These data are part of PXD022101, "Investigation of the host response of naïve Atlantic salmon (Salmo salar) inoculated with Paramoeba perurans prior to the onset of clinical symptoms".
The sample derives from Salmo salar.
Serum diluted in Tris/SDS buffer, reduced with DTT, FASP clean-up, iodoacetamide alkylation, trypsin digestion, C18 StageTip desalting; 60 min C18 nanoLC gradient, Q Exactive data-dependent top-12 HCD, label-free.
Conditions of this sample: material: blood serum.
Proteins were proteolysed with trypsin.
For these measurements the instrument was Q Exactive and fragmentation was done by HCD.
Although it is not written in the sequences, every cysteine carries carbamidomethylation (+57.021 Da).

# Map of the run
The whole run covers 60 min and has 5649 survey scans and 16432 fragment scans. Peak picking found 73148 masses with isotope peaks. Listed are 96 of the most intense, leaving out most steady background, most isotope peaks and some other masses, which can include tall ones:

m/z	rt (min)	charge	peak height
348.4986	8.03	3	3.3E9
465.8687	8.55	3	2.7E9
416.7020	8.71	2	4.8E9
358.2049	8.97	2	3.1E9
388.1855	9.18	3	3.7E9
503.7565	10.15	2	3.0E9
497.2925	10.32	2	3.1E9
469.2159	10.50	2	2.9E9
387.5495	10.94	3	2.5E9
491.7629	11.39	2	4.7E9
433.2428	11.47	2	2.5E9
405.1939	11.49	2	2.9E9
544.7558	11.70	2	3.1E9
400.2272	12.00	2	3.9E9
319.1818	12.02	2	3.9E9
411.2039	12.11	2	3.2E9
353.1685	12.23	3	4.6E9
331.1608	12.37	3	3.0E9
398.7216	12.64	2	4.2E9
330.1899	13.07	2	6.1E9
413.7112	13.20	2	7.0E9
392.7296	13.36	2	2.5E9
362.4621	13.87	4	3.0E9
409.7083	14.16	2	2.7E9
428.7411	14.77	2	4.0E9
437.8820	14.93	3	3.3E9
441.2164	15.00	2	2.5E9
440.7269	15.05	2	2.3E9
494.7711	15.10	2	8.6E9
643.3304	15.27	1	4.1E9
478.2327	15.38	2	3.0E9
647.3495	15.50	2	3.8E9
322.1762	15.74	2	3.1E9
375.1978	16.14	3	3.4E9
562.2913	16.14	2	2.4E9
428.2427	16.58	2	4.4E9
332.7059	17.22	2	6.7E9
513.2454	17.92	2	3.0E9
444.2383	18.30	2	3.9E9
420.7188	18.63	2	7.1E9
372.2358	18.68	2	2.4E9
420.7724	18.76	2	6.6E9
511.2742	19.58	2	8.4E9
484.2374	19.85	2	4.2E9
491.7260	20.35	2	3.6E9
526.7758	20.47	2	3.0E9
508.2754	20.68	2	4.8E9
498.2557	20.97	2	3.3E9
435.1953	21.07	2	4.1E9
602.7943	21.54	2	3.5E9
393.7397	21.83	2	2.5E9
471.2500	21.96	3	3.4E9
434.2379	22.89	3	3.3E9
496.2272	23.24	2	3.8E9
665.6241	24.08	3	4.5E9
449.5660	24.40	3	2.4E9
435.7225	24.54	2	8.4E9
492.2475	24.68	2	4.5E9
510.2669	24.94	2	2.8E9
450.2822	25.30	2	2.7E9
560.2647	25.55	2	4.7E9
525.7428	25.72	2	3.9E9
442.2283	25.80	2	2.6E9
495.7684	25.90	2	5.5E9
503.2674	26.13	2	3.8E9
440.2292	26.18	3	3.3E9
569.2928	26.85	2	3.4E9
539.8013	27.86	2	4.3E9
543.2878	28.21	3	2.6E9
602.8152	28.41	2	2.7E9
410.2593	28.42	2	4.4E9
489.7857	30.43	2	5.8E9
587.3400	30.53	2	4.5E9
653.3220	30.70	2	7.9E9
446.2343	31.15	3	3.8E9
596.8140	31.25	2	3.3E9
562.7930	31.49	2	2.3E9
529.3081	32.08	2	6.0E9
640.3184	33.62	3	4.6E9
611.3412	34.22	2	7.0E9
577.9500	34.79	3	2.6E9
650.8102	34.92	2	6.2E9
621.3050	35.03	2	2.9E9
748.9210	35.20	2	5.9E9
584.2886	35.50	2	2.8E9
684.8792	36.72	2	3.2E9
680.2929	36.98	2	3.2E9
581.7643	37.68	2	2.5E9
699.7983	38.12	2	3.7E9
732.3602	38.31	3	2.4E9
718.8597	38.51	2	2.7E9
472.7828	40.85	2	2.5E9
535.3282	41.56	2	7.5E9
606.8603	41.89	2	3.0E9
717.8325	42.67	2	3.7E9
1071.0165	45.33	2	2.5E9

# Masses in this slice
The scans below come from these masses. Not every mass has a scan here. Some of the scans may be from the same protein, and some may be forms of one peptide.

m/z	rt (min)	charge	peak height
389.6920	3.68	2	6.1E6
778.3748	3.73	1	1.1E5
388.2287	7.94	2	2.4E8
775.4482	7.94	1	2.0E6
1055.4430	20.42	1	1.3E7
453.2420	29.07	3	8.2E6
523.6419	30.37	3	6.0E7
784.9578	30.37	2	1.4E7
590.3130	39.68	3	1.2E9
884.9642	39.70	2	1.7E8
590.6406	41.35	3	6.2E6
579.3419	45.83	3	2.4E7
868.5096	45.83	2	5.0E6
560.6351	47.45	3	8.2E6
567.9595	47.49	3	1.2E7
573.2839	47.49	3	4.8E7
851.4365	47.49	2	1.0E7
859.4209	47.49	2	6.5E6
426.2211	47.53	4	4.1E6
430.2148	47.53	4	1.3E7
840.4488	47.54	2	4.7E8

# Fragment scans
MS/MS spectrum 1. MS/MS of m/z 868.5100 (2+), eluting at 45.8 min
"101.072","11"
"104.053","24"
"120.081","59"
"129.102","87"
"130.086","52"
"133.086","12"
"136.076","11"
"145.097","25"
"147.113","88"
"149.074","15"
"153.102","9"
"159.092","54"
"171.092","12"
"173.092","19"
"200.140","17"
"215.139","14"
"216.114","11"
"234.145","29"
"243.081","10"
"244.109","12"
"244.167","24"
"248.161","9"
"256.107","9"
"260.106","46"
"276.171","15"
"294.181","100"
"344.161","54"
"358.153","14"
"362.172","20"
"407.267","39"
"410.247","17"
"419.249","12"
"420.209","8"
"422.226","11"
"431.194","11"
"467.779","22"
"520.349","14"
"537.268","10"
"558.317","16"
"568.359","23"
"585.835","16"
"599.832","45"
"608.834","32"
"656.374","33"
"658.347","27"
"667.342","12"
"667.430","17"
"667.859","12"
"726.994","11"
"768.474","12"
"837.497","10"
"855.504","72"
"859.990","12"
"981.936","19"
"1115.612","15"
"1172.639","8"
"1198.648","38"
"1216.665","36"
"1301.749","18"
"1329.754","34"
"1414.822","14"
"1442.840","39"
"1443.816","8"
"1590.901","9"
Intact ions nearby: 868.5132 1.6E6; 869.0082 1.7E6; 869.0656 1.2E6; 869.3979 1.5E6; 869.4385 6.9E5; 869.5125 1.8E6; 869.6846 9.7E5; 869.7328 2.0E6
Peak annotations: 101.072 (Imm-Q) | 120.081 (Imm-F) | 129.102 (y1-H2O) | 130.086 (y1-NH3) | 136.076 (Imm-Y) | 147.113 (y1) | 215.139 (int(TI)) | 276.171 (y2-H2O) | 294.181 (y2) | 344.161 (int(PYT-H2O)) | 362.172 (int(PYT)) | 407.267 (y3) | 419.249 (b8-H2O 2+) | 467.779 (b9-H2O 2+) | 520.349 (y4) | 558.317 (b10 2+) | 568.359 (b5) | 599.832 (b11-H2O 2+) | 608.834 (b11 2+) | 656.374 (b12-H2O 2+) | 667.430 (b6) | 768.474 (b7) | 837.497 (b8-H2O) | 855.504 (b8) | 859.990 (p-NH3 2+) | 1115.612 (b10) | 1198.648 (b11-H2O) | 1216.665 (b11) | 1329.754 (b12) | 1442.840 (b13)
Suggested sequence: RGIQIVTSPYTILFK
ID confidence: 0.99
From: Complement C3 (LOC106595495, A0A1S3QRL5)

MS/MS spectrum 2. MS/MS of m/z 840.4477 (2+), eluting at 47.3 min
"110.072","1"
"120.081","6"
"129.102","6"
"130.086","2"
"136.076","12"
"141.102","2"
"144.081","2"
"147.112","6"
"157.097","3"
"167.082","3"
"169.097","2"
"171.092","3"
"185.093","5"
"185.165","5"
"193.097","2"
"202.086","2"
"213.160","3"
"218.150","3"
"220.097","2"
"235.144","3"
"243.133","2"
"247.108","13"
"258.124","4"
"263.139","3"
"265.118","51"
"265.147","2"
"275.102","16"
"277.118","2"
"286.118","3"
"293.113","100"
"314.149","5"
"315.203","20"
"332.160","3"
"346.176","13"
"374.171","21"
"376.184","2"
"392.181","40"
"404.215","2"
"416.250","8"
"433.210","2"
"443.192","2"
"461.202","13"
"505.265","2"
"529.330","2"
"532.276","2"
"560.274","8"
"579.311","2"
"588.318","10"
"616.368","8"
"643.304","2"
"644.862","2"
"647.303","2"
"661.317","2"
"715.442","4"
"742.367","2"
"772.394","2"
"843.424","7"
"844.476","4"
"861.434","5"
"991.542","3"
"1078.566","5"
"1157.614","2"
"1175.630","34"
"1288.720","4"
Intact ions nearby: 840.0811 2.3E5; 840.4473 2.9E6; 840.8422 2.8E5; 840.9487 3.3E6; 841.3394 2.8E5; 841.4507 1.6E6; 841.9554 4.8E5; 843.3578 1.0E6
Peak annotations: 120.081 (Imm-F) | 129.102 (y1-H2O) | 130.086 (y1-NH3) | 136.076 (Imm-Y) | 141.102 (int(PA-CO)) | 147.112 (y1) | 157.097 (int(PS-CO)) | 167.082 (int(PS-H2O)) | 169.097 (int(PA)) | 185.093 (int(PS)) | 185.165 (int(VL-CO)) | 213.160 (int(VL)) | 218.150 (y2) | 235.144 (int(YV-CO)) | 263.139 (int(YV)) | 265.118 (a2) | 275.102 (b2-H2O) | 277.118 (int(FE)) | 293.113 (b2) | 314.149 (int(PSF-H2O)) | 315.203 (y3) | 332.160 (int(PSF)) | 374.171 (b3-H2O) | 376.184 (int(FEV)) | 392.181 (b3) | 416.250 (y4) | 461.202 (int(PSFE)) | 505.265 (b4) | 529.330 (y5) | 560.274 (int(PSFEV)) | 579.311 (y11-H2O 2+) | 588.318 (y11 2+) | 616.368 (y6) | 644.862 (y12 2+) | 647.303 (int(PSFEVS)) | 844.476 (y8) | 991.542 (y9) | 1157.614 (y11-H2O) | 1175.630 (y11) | 1288.720 (y12)
Suggested sequence: EYVLPSFEVSLTPAK
ID confidence: 0.99
From: Complement C3 (LOC106595495, A0A1S3QRL5)

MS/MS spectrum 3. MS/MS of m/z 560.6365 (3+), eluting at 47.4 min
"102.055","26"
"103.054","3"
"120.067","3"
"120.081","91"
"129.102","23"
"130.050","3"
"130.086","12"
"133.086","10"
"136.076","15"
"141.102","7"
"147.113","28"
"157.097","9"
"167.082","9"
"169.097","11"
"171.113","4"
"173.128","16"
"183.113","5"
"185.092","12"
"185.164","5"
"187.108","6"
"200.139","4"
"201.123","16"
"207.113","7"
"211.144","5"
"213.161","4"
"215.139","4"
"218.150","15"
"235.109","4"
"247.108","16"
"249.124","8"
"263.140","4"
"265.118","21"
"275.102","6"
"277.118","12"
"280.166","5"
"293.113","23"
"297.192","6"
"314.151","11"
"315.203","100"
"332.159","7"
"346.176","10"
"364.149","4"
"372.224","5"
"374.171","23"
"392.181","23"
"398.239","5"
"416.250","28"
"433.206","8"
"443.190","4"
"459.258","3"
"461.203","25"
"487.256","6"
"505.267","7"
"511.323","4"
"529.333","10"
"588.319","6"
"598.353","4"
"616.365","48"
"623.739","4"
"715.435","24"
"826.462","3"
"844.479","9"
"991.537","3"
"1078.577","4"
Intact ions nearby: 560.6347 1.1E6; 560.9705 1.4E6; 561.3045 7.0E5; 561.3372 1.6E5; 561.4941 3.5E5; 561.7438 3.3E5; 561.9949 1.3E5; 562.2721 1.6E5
The same neutral mass as scan 2, in a different charge state and at about the same time. Recurring here: that scan's y2, y3, y4, y5, y6, y8, y9 and y11 2+.
Peak annotations: 102.055 (a1) | 120.081 (Imm-F) | 129.102 (y1-H2O) | 130.086 (y1-NH3) | 136.076 (Imm-Y) | 141.102 (int(PA-CO)) | 147.113 (y1) | 157.097 (int(PS-CO)) | 167.082 (int(PS-H2O)) | 169.097 (int(PA)) | 185.092 (int(PS)) | 185.164 (int(VL-CO)) | 187.108 (int(VS)) | 200.139 (y2-H2O) | 201.123 (y2-NH3) | 207.113 (int(SF-CO)) | 211.144 (int(LP)) | 213.161 (int(VL)) | 215.139 (int(LT)) | 218.150 (y2) | 235.109 (int(SF)) | 249.124 (int(FE-CO)) | 263.140 (int(YV)) | 265.118 (a2) | 275.102 (b2-H2O) | 277.118 (int(FE)) | 293.113 (b2) | 297.192 (y3-H2O) | 314.151 (int(PSF-H2O)) | 315.203 (y3) | 332.159 (int(PSF)) | 364.149 (int(SFE)) | 374.171 (b3-H2O) | 392.181 (b3) | 398.239 (y4-H2O) | 416.250 (y4) | 461.203 (int(PSFE)) | 487.256 (b4-H2O) | 505.267 (b4) | 511.323 (y5-H2O) | 529.333 (y5) | 588.319 (y11 2+) | 598.353 (y6-H2O) | 616.365 (y6) | 715.435 (y7) | 826.462 (y8-H2O) | 844.479 (y8) | 991.537 (y9) | 1078.577 (y10)
Suggested sequence: EYVLPSFEVSLTPAK
ID confidence: 0.99
From: Complement C3 (LOC106595495, A0A1S3QRL5)

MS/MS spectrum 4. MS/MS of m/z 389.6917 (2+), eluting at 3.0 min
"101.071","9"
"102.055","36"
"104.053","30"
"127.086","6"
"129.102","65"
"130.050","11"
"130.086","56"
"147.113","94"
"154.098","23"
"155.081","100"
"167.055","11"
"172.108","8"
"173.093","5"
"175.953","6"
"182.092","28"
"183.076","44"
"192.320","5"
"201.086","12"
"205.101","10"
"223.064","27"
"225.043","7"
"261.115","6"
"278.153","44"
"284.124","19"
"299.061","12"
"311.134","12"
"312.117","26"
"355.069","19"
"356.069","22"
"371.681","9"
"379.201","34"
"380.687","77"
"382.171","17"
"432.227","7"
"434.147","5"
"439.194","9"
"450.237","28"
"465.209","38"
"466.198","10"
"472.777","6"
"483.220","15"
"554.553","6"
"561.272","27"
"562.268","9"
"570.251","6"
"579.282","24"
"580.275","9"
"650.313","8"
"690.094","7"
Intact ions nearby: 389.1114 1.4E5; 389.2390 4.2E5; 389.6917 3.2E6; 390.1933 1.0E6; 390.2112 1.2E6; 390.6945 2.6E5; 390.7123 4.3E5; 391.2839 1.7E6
Peak annotations: 101.071 (a1) | 102.055 (Imm-E) | 104.053 (Imm-M) | 129.102 (y1-H2O) | 130.086 (y1-NH3) | 147.113 (y1) | 155.081 (int(AT-H2O)) | 172.108 (a2) | 173.093 (int(AT)) | 182.092 (b2-H2O) | 183.076 (b2-NH3) | 201.086 (int(AE)) | 278.153 (y2) | 311.134 (b3-H2O) | 312.117 (b3-NH3) | 379.201 (y3) | 380.687 (p-H2O 2+) | 382.171 (b4-H2O) | 432.227 (y4-H2O) | 450.237 (y4) | 483.220 (b5-H2O) | 561.272 (y5-H2O) | 579.282 (y5) | 650.313 (y6)
Suggested sequence: QAEATMK
ID confidence: 0.99
From: Complement C3 (LOC106595495, A0A1S3QRL5)

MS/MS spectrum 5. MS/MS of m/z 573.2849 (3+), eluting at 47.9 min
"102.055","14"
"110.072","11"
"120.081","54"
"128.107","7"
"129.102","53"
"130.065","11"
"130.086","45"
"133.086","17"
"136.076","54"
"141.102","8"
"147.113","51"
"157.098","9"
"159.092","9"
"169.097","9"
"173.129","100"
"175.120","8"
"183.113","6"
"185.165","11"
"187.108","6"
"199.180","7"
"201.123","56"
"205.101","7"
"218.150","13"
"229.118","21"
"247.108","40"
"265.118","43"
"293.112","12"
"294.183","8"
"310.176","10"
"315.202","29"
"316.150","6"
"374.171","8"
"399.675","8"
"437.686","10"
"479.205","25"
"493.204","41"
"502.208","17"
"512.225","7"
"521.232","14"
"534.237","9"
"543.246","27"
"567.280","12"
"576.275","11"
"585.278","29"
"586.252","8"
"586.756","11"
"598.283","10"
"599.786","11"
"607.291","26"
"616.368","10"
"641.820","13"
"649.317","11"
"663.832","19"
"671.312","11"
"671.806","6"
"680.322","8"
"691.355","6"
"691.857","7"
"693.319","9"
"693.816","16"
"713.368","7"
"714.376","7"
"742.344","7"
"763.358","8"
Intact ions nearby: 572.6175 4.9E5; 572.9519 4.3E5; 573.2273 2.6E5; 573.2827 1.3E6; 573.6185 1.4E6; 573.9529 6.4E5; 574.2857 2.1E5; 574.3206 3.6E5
Relative to scan 3, the neutral mass is about 37.95 Da heavier. The peaks in common include that scan's b2, y1, y2, y3 and y6. Shifted by that mass, divided by the ion's charge: that scan's y11 2+ to 607.291.
Peak annotations: 102.055 (a1) | 120.081 (Imm-F) | 129.102 (y1-H2O) | 130.086 (y1-NH3) | 136.076 (Imm-Y) | 147.113 (y1) | 201.123 (y2-NH3) | 218.150 (y2) | 265.118 (a2) | 293.112 (b2) | 315.202 (y3) | 374.171 (b3-H2O) | 567.280 (p-H2O 3+) | 598.283 (y11-H2O 2+) | 607.291 (y11 2+) | 616.368 (y6) | 663.832 (y12 2+) | 713.368 (y13 2+)
Suggested sequence: EYVLPSFEVSLTPAK and a potassium ion in place of a proton (+37.956 Da), position not fixed by the fragments
ID confidence: 0.90
From: Complement C3 (LOC106595495, A0A1S3QRL5)

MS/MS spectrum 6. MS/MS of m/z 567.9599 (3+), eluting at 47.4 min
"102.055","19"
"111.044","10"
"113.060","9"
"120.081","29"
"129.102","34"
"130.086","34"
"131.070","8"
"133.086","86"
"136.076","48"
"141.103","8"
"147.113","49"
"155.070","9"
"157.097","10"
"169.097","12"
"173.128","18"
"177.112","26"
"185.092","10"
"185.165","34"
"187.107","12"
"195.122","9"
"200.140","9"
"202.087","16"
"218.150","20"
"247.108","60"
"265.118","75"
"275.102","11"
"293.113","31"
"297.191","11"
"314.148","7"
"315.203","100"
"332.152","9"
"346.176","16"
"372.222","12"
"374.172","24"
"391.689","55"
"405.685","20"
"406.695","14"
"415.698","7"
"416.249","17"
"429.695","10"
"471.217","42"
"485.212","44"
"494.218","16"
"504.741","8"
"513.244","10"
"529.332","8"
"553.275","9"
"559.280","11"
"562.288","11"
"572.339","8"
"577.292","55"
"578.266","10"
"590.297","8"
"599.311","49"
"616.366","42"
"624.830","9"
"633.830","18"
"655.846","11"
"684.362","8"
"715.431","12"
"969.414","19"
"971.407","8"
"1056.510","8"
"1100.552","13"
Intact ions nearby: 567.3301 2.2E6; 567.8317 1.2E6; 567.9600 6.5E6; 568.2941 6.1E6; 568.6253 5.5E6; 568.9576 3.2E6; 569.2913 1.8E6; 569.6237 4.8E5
Relative to scan 3, this peptide measures about 21.97 Da heavier. Shared peaks include scan 3's b2, y1, y2, y3, y4, y5, y6 and y7. Moved by the same mass, divided by the ion's charge: that scan's y10 to 1100.552, y11 2+ to 599.311.
Peak annotations: 102.055 (a1) | 120.081 (Imm-F) | 129.102 (y1-H2O) | 130.086 (y1-NH3) | 136.076 (Imm-Y) | 141.103 (int(PA-CO)) | 147.113 (y1) | 157.097 (int(PS-CO)) | 169.097 (int(PA)) | 185.092 (int(PS)) | 187.107 (int(VS)) | 200.140 (y2-H2O) | 218.150 (y2) | 265.118 (a2) | 275.102 (b2-H2O) | 293.113 (b2) | 297.191 (y3-H2O) | 315.203 (y3) | 374.172 (b3-H2O) | 416.249 (y4) | 529.332 (y5) | 562.288 (p-NH3 3+) | 590.297 (y11-H2O 2+) | 599.311 (y11 2+) | 616.366 (y6) | 655.846 (y12 2+) | 715.431 (y7) | 1100.552 (y10)
Suggested sequence: EYVLPSFEVSLTPAK and a sodium ion in place of a proton (+21.982 Da), position not fixed by the fragments
ID confidence: 0.90
From: Complement C3 (LOC106595495, A0A1S3QRL5)

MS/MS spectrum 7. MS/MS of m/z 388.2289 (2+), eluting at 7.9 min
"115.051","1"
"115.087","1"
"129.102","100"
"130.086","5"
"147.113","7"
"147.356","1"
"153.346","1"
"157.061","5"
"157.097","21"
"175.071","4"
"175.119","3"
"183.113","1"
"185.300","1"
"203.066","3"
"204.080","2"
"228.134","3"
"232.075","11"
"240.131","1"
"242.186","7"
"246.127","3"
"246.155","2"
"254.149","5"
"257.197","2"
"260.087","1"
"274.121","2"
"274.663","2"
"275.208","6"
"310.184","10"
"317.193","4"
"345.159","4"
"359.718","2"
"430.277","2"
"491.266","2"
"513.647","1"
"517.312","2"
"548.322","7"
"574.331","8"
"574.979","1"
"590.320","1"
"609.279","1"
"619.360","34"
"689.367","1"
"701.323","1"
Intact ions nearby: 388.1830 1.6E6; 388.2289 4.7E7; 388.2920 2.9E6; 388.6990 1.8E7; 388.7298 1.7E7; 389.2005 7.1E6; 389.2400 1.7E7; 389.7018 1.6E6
Peak annotations: 129.102 (a2) | 130.086 (y1-NH3) | 147.113 (y1) | 157.097 (b2) | 204.080 (int(AC-CO)) | 228.134 (b3) | 232.075 (int(AC)) | 242.186 (int(LK)) | 246.127 (int(CL-CO)) | 257.197 (y2-H2O) | 274.121 (int(CL)) | 274.663 (y4 2+) | 275.208 (y2) | 310.184 (y5 2+) | 345.159 (int(ACL)) | 359.718 (y6 2+) | 548.322 (y4) | 619.360 (y5)
Suggested sequence: GVACLKK
ID confidence: 0.95
From: Complement C3 (LOC106595495, A0A1S3QRL5)
Another precursor seems to contribute: SDGSLAAR/2 at m/z 388.70, with 175.119 (y1) | 203.066 (b2) | 246.155 (y2) | 260.087 (b3) | 317.193 (y3) | 430.277 (y4) | 517.312 (y5) | 574.331 (y6)

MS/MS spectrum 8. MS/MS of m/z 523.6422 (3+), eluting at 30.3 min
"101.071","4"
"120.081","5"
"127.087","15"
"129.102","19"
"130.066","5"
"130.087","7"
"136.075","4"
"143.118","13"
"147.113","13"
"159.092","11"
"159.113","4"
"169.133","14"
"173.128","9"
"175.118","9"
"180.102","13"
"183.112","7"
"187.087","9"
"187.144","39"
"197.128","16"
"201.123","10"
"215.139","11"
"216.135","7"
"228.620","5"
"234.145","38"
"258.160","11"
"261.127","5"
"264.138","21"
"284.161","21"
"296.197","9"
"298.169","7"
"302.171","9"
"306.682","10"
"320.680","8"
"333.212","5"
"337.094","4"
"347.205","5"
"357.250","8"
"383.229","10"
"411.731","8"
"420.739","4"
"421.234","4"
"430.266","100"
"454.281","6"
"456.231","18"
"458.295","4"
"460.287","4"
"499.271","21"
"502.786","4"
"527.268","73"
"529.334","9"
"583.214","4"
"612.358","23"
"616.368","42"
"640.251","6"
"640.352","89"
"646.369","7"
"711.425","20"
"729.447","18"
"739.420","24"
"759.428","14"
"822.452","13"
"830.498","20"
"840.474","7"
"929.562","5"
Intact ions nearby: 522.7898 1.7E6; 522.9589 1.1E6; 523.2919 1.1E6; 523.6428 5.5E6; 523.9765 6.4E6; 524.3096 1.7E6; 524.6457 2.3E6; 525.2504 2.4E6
Peak annotations: 101.071 (Imm-Q) | 129.102 (y1-H2O) | 130.087 (y1-NH3) | 147.113 (y1) | 169.133 (int(VP-CO)) | 173.128 (int(VT-CO)) | 183.112 (int(VT-H2O)) | 187.144 (int(TL-CO)) | 197.128 (int(VP)) | 201.123 (int(VT)) | 215.139 (int(TL)) | 216.135 (y2-H2O) | 228.620 (b4 2+) | 234.145 (y2) | 264.138 (b5 2+) | 284.161 (int(SVP)) | 296.197 (int(VPV)) | 302.171 (int(TLS)) | 320.680 (b6 2+) | 333.212 (y3) | 383.229 (int(SVPV)) | 411.731 (b8-H2O 2+) | 420.739 (b8 2+) | 430.266 (y4) | 456.231 (b4) | 499.271 (a5) | 527.268 (b5) | 529.334 (y5) | 612.358 (a6) | 616.368 (y6) | 640.352 (b6) | 711.425 (a7) | 729.447 (y7) | 739.420 (b7) | 822.452 (b8-H2O) | 830.498 (y8) | 840.474 (b8) | 929.562 (y9)
Suggested sequence: RQGNALVTLSVPVSK
ID confidence: 0.99
From: Complement C3 (LOC106595495, A0A1S3QRL5)

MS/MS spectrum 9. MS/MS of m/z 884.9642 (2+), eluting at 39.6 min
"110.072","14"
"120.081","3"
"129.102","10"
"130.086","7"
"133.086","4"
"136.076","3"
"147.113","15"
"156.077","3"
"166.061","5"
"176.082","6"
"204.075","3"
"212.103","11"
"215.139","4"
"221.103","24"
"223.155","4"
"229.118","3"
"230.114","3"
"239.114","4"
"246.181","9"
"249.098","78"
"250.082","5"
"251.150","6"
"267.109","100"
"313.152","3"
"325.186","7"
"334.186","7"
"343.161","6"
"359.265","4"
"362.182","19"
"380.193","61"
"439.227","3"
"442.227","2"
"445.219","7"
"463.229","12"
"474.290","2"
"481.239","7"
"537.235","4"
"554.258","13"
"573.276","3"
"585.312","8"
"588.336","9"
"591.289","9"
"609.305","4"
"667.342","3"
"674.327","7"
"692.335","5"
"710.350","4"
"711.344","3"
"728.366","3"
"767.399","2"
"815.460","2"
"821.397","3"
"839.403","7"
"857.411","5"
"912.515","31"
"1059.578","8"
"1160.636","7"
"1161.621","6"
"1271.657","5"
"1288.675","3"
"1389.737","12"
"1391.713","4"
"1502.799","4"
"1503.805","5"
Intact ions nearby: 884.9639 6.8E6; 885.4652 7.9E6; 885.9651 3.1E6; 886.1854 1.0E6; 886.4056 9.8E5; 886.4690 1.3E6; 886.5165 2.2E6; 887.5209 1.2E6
Peak annotations: 110.072 (Imm-H) | 120.081 (Imm-F) | 129.102 (y1-H2O) | 130.086 (y1-NH3) | 147.113 (y1) | 212.103 (int(PN)) | 215.139 (int(IT)) | 223.155 (int(HI-CO)) | 229.118 (int(DL)) | 230.114 (int(TQ)) | 239.114 (a2) | 246.181 (y2) | 249.098 (b2-H2O) | 251.150 (int(HI)) | 267.109 (b2) | 325.186 (int(PNI)) | 343.161 (int(IND)) | 359.265 (y3) | 362.182 (b3-H2O) | 380.193 (b3) | 439.227 (int(PNIN)) | 442.227 (int(NDLV)) | 463.229 (b4-H2O) | 474.290 (y4) | 481.239 (b4) | 554.258 (int(PNIND)) | 588.336 (y5) | 591.289 (b5-H2O) | 609.305 (b5) | 667.342 (int(PNINDL)) | 692.335 (b6-H2O) | 710.350 (b6) | 815.460 (y7) | 839.403 (b7-H2O) | 857.411 (b7) | 912.515 (y8) | 1059.578 (y9) | 1160.636 (y10) | 1271.657 (y11-NH3) | 1288.675 (y11) | 1389.737 (y12) | 1502.799 (y13) | 1503.805 (y13 13C)
Suggested sequence: EHITQTFPNINDLVK
ID confidence: 0.99
From: Complement C3 (LOC106595495, A0A1S3QRL5)

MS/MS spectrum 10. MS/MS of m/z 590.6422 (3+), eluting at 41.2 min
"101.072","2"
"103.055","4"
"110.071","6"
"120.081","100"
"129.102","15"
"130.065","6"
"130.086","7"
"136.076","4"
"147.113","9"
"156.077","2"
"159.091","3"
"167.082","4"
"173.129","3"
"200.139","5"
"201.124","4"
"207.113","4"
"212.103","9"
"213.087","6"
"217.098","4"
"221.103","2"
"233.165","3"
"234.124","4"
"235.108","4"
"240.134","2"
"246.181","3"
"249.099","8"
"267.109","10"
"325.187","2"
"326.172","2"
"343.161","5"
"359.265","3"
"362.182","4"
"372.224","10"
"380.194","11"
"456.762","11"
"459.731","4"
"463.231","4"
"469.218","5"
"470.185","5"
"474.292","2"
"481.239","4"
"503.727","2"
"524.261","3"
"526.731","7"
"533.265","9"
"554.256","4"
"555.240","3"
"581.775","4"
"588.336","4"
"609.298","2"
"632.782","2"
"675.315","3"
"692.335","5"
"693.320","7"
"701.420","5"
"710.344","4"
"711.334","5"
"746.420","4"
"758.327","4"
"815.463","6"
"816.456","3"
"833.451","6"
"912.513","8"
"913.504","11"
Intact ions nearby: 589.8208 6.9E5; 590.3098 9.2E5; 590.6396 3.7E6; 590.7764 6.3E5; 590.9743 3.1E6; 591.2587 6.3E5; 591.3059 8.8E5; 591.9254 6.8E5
Peak annotations: 101.072 (Imm-Q) | 110.071 (Imm-H) | 120.081 (Imm-F) | 129.102 (y1-H2O) | 130.086 (y1-NH3) | 147.113 (y1) | 212.103 (int(PN)) | 246.181 (y2) | 249.099 (b2-H2O) | 267.109 (b2) | 325.187 (int(PNI)) | 343.161 (int(IND)) | 359.265 (y3) | 362.182 (b3-H2O) | 380.194 (b3) | 456.762 (y8 2+) | 463.231 (b4-H2O) | 474.292 (y4) | 481.239 (b4) | 554.256 (int(PNIND)) | 588.336 (y5) | 609.298 (b5) | 692.335 (b6-H2O) | 693.320 (b6-NH3) | 701.420 (y6) | 710.344 (b6) | 815.463 (y7) | 912.513 (y8)
Suggested sequence: EHITQTFPNINDLVK selected as M+1
ID confidence: 0.85
From: Complement C3 (LOC106595495, A0A1S3QRL5)

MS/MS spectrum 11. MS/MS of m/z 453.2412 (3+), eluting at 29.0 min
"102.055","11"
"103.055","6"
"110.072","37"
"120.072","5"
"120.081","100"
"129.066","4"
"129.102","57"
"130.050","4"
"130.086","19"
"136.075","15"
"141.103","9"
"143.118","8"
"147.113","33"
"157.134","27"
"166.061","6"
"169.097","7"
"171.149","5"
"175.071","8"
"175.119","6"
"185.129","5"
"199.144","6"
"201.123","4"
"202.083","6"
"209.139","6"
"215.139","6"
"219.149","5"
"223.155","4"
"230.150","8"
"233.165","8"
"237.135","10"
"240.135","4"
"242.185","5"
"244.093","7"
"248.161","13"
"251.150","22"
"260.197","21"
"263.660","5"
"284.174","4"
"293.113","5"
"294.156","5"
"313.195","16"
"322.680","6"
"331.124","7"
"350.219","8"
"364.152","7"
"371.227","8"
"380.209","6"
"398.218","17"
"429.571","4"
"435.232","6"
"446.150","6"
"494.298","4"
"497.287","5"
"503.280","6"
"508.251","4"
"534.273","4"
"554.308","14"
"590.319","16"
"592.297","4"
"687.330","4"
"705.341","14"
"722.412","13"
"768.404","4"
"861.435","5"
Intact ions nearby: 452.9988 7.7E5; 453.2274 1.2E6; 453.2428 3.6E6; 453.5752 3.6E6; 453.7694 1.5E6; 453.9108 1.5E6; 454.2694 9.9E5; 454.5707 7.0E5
Peak annotations: 102.055 (Imm-E) | 110.072 (Imm-H) | 120.081 (Imm-F) | 129.102 (y1-H2O) | 130.086 (y1-NH3) | 147.113 (y1) | 202.083 (int(SN)) | 209.139 (int(HV-CO)) | 223.155 (int(LH-CO)) | 233.165 (a2) | 237.135 (int(HV)) | 242.185 (y2-H2O) | 244.093 (int(NE)) | 251.150 (int(LH)) | 260.197 (y2) | 294.156 (int(HVG)) | 331.124 (int(SNE)) | 350.219 (int(LHV)) | 371.227 (y3-H2O) | 380.209 (b3-H2O) | 398.218 (b3) | 446.150 (int(DSNE)) | 497.287 (b4) | 503.280 (y4) | 554.308 (b5) | 590.319 (y5) | 687.330 (y6-H2O) | 705.341 (y6) | 768.404 (b7) | 861.435 (y8)
Suggested sequence: FLHVGVDSNELK
ID confidence: 0.99
From: Complement C3 (LOC106595495, A0A1S3QRL5)

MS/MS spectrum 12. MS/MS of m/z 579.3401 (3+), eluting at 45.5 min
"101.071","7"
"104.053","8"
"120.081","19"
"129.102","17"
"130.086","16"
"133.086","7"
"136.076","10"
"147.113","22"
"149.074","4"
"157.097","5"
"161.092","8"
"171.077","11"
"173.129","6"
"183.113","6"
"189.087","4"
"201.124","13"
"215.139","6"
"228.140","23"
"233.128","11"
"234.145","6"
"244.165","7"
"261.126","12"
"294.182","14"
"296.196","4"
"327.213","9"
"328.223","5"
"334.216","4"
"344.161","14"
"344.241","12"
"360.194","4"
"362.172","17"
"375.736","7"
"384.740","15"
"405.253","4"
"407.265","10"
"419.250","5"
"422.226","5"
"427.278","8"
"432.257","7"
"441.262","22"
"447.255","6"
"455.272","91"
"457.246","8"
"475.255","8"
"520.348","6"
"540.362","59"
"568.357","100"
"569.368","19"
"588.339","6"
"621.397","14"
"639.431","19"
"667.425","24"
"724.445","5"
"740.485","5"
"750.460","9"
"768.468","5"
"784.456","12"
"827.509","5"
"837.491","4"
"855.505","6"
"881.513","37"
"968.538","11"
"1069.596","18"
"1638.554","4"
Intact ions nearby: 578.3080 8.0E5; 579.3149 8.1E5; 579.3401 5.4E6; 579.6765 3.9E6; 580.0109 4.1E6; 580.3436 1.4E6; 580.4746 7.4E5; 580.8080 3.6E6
The same neutral mass as scan 1, at another charge and at about the same time. The peaks in common include scan 1's b5, b6, b7, b8, y1, y2, y3 and y4.
Peak annotations: 101.071 (Imm-Q) | 120.081 (Imm-F) | 129.102 (y1-H2O) | 130.086 (y1-NH3) | 136.076 (Imm-Y) | 147.113 (y1) | 161.092 (int(TS-CO)) | 171.077 (int(TS-H2O)) | 173.129 (int(VT-CO)) | 183.113 (int(VT-H2O)) | 189.087 (int(TS)) | 201.124 (int(VT)) | 215.139 (int(TI)) | 228.140 (b4 2+) | 233.128 (int(PY-CO)) | 261.126 (int(PY)) | 294.182 (y2) | 327.213 (b3) | 328.223 (int(TIL)) | 334.216 (b6 2+) | 344.161 (int(PYT-H2O)) | 362.172 (int(PYT)) | 375.736 (b7-H2O 2+) | 384.740 (b7 2+) | 407.265 (y3) | 419.250 (b8-H2O 2+) | 427.278 (a4) | 432.257 (y7-H2O 2+) | 441.262 (y7 2+) | 455.272 (b4) | 475.255 (int(PYTI)) | 520.348 (y4) | 540.362 (a5) | 568.357 (b5) | 588.339 (int(PYTIL)) | 621.397 (y5) | 639.431 (a6) | 667.425 (b6) | 750.460 (b7-H2O) | 768.468 (b7) | 784.456 (y6) | 827.509 (a8) | 837.491 (b8-H2O) | 855.505 (b8) | 881.513 (y7) | 968.538 (y8) | 1069.596 (y9)
Suggested sequence: RGIQIVTSPYTILFK
ID confidence: 0.99
From: Complement C3 (LOC106595495, A0A1S3QRL5)

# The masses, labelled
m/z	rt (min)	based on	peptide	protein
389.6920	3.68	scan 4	QAEATMK	Complement C3 (A0A1S3QRL5)
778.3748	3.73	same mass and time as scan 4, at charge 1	QAEATMK	Complement C3 (A0A1S3QRL5)
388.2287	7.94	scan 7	GVACLKK	Complement C3 (A0A1S3QRL5)
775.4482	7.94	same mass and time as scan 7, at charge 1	GVACLKK	Complement C3 (A0A1S3QRL5)
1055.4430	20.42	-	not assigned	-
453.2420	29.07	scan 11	FLHVGVDSNELK	Complement C3 (A0A1S3QRL5)
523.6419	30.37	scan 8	RQGNALVTLSVPVSK	Complement C3 (A0A1S3QRL5)
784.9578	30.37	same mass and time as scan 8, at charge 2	RQGNALVTLSVPVSK	Complement C3 (A0A1S3QRL5)
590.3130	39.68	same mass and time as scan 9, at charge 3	EHITQTFPNINDLVK	Complement C3 (A0A1S3QRL5)
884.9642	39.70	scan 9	EHITQTFPNINDLVK	Complement C3 (A0A1S3QRL5)
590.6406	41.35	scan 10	EHITQTFPNINDLVK selected as M+1	Complement C3 (A0A1S3QRL5)
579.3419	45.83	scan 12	RGIQIVTSPYTILFK	Complement C3 (A0A1S3QRL5)
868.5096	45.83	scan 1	RGIQIVTSPYTILFK	Complement C3 (A0A1S3QRL5)
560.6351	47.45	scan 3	EYVLPSFEVSLTPAK	Complement C3 (A0A1S3QRL5)
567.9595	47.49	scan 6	EYVLPSFEVSLTPAK plus a sodium ion in place of a proton (+21.982 Da), site not determined	Complement C3 (A0A1S3QRL5)
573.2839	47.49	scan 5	EYVLPSFEVSLTPAK, carrying a potassium ion in place of a proton (+37.956 Da) at an undetermined site	Complement C3 (A0A1S3QRL5)
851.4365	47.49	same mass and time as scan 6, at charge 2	EYVLPSFEVSLTPAK, carrying a sodium ion in place of a proton (+21.982 Da) at an undetermined site	Complement C3 (A0A1S3QRL5)
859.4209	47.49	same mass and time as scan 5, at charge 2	EYVLPSFEVSLTPAK with a potassium ion in place of a proton (+37.956 Da); the site is not settled	Complement C3 (A0A1S3QRL5)
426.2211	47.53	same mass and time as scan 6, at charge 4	EYVLPSFEVSLTPAK + a sodium ion in place of a proton (+21.982 Da) (site open)	Complement C3 (A0A1S3QRL5)
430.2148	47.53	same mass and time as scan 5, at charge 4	EYVLPSFEVSLTPAK, carrying a potassium ion in place of a proton (+37.956 Da) at an undetermined site	Complement C3 (A0A1S3QRL5)
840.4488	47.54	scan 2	EYVLPSFEVSLTPAK	Complement C3 (A0A1S3QRL5)

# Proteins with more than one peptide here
- Scans 1, 2, 3, 4, 5, 6, 7, 8, 9, 10, 11 and 12: 7 peptides of Complement C3 (LOC106595495, A0A1S3QRL5). These scans cover residues 241-255, 313-334, 357-371, 448-454, 465-476 and 515-529 of its 1664 residues.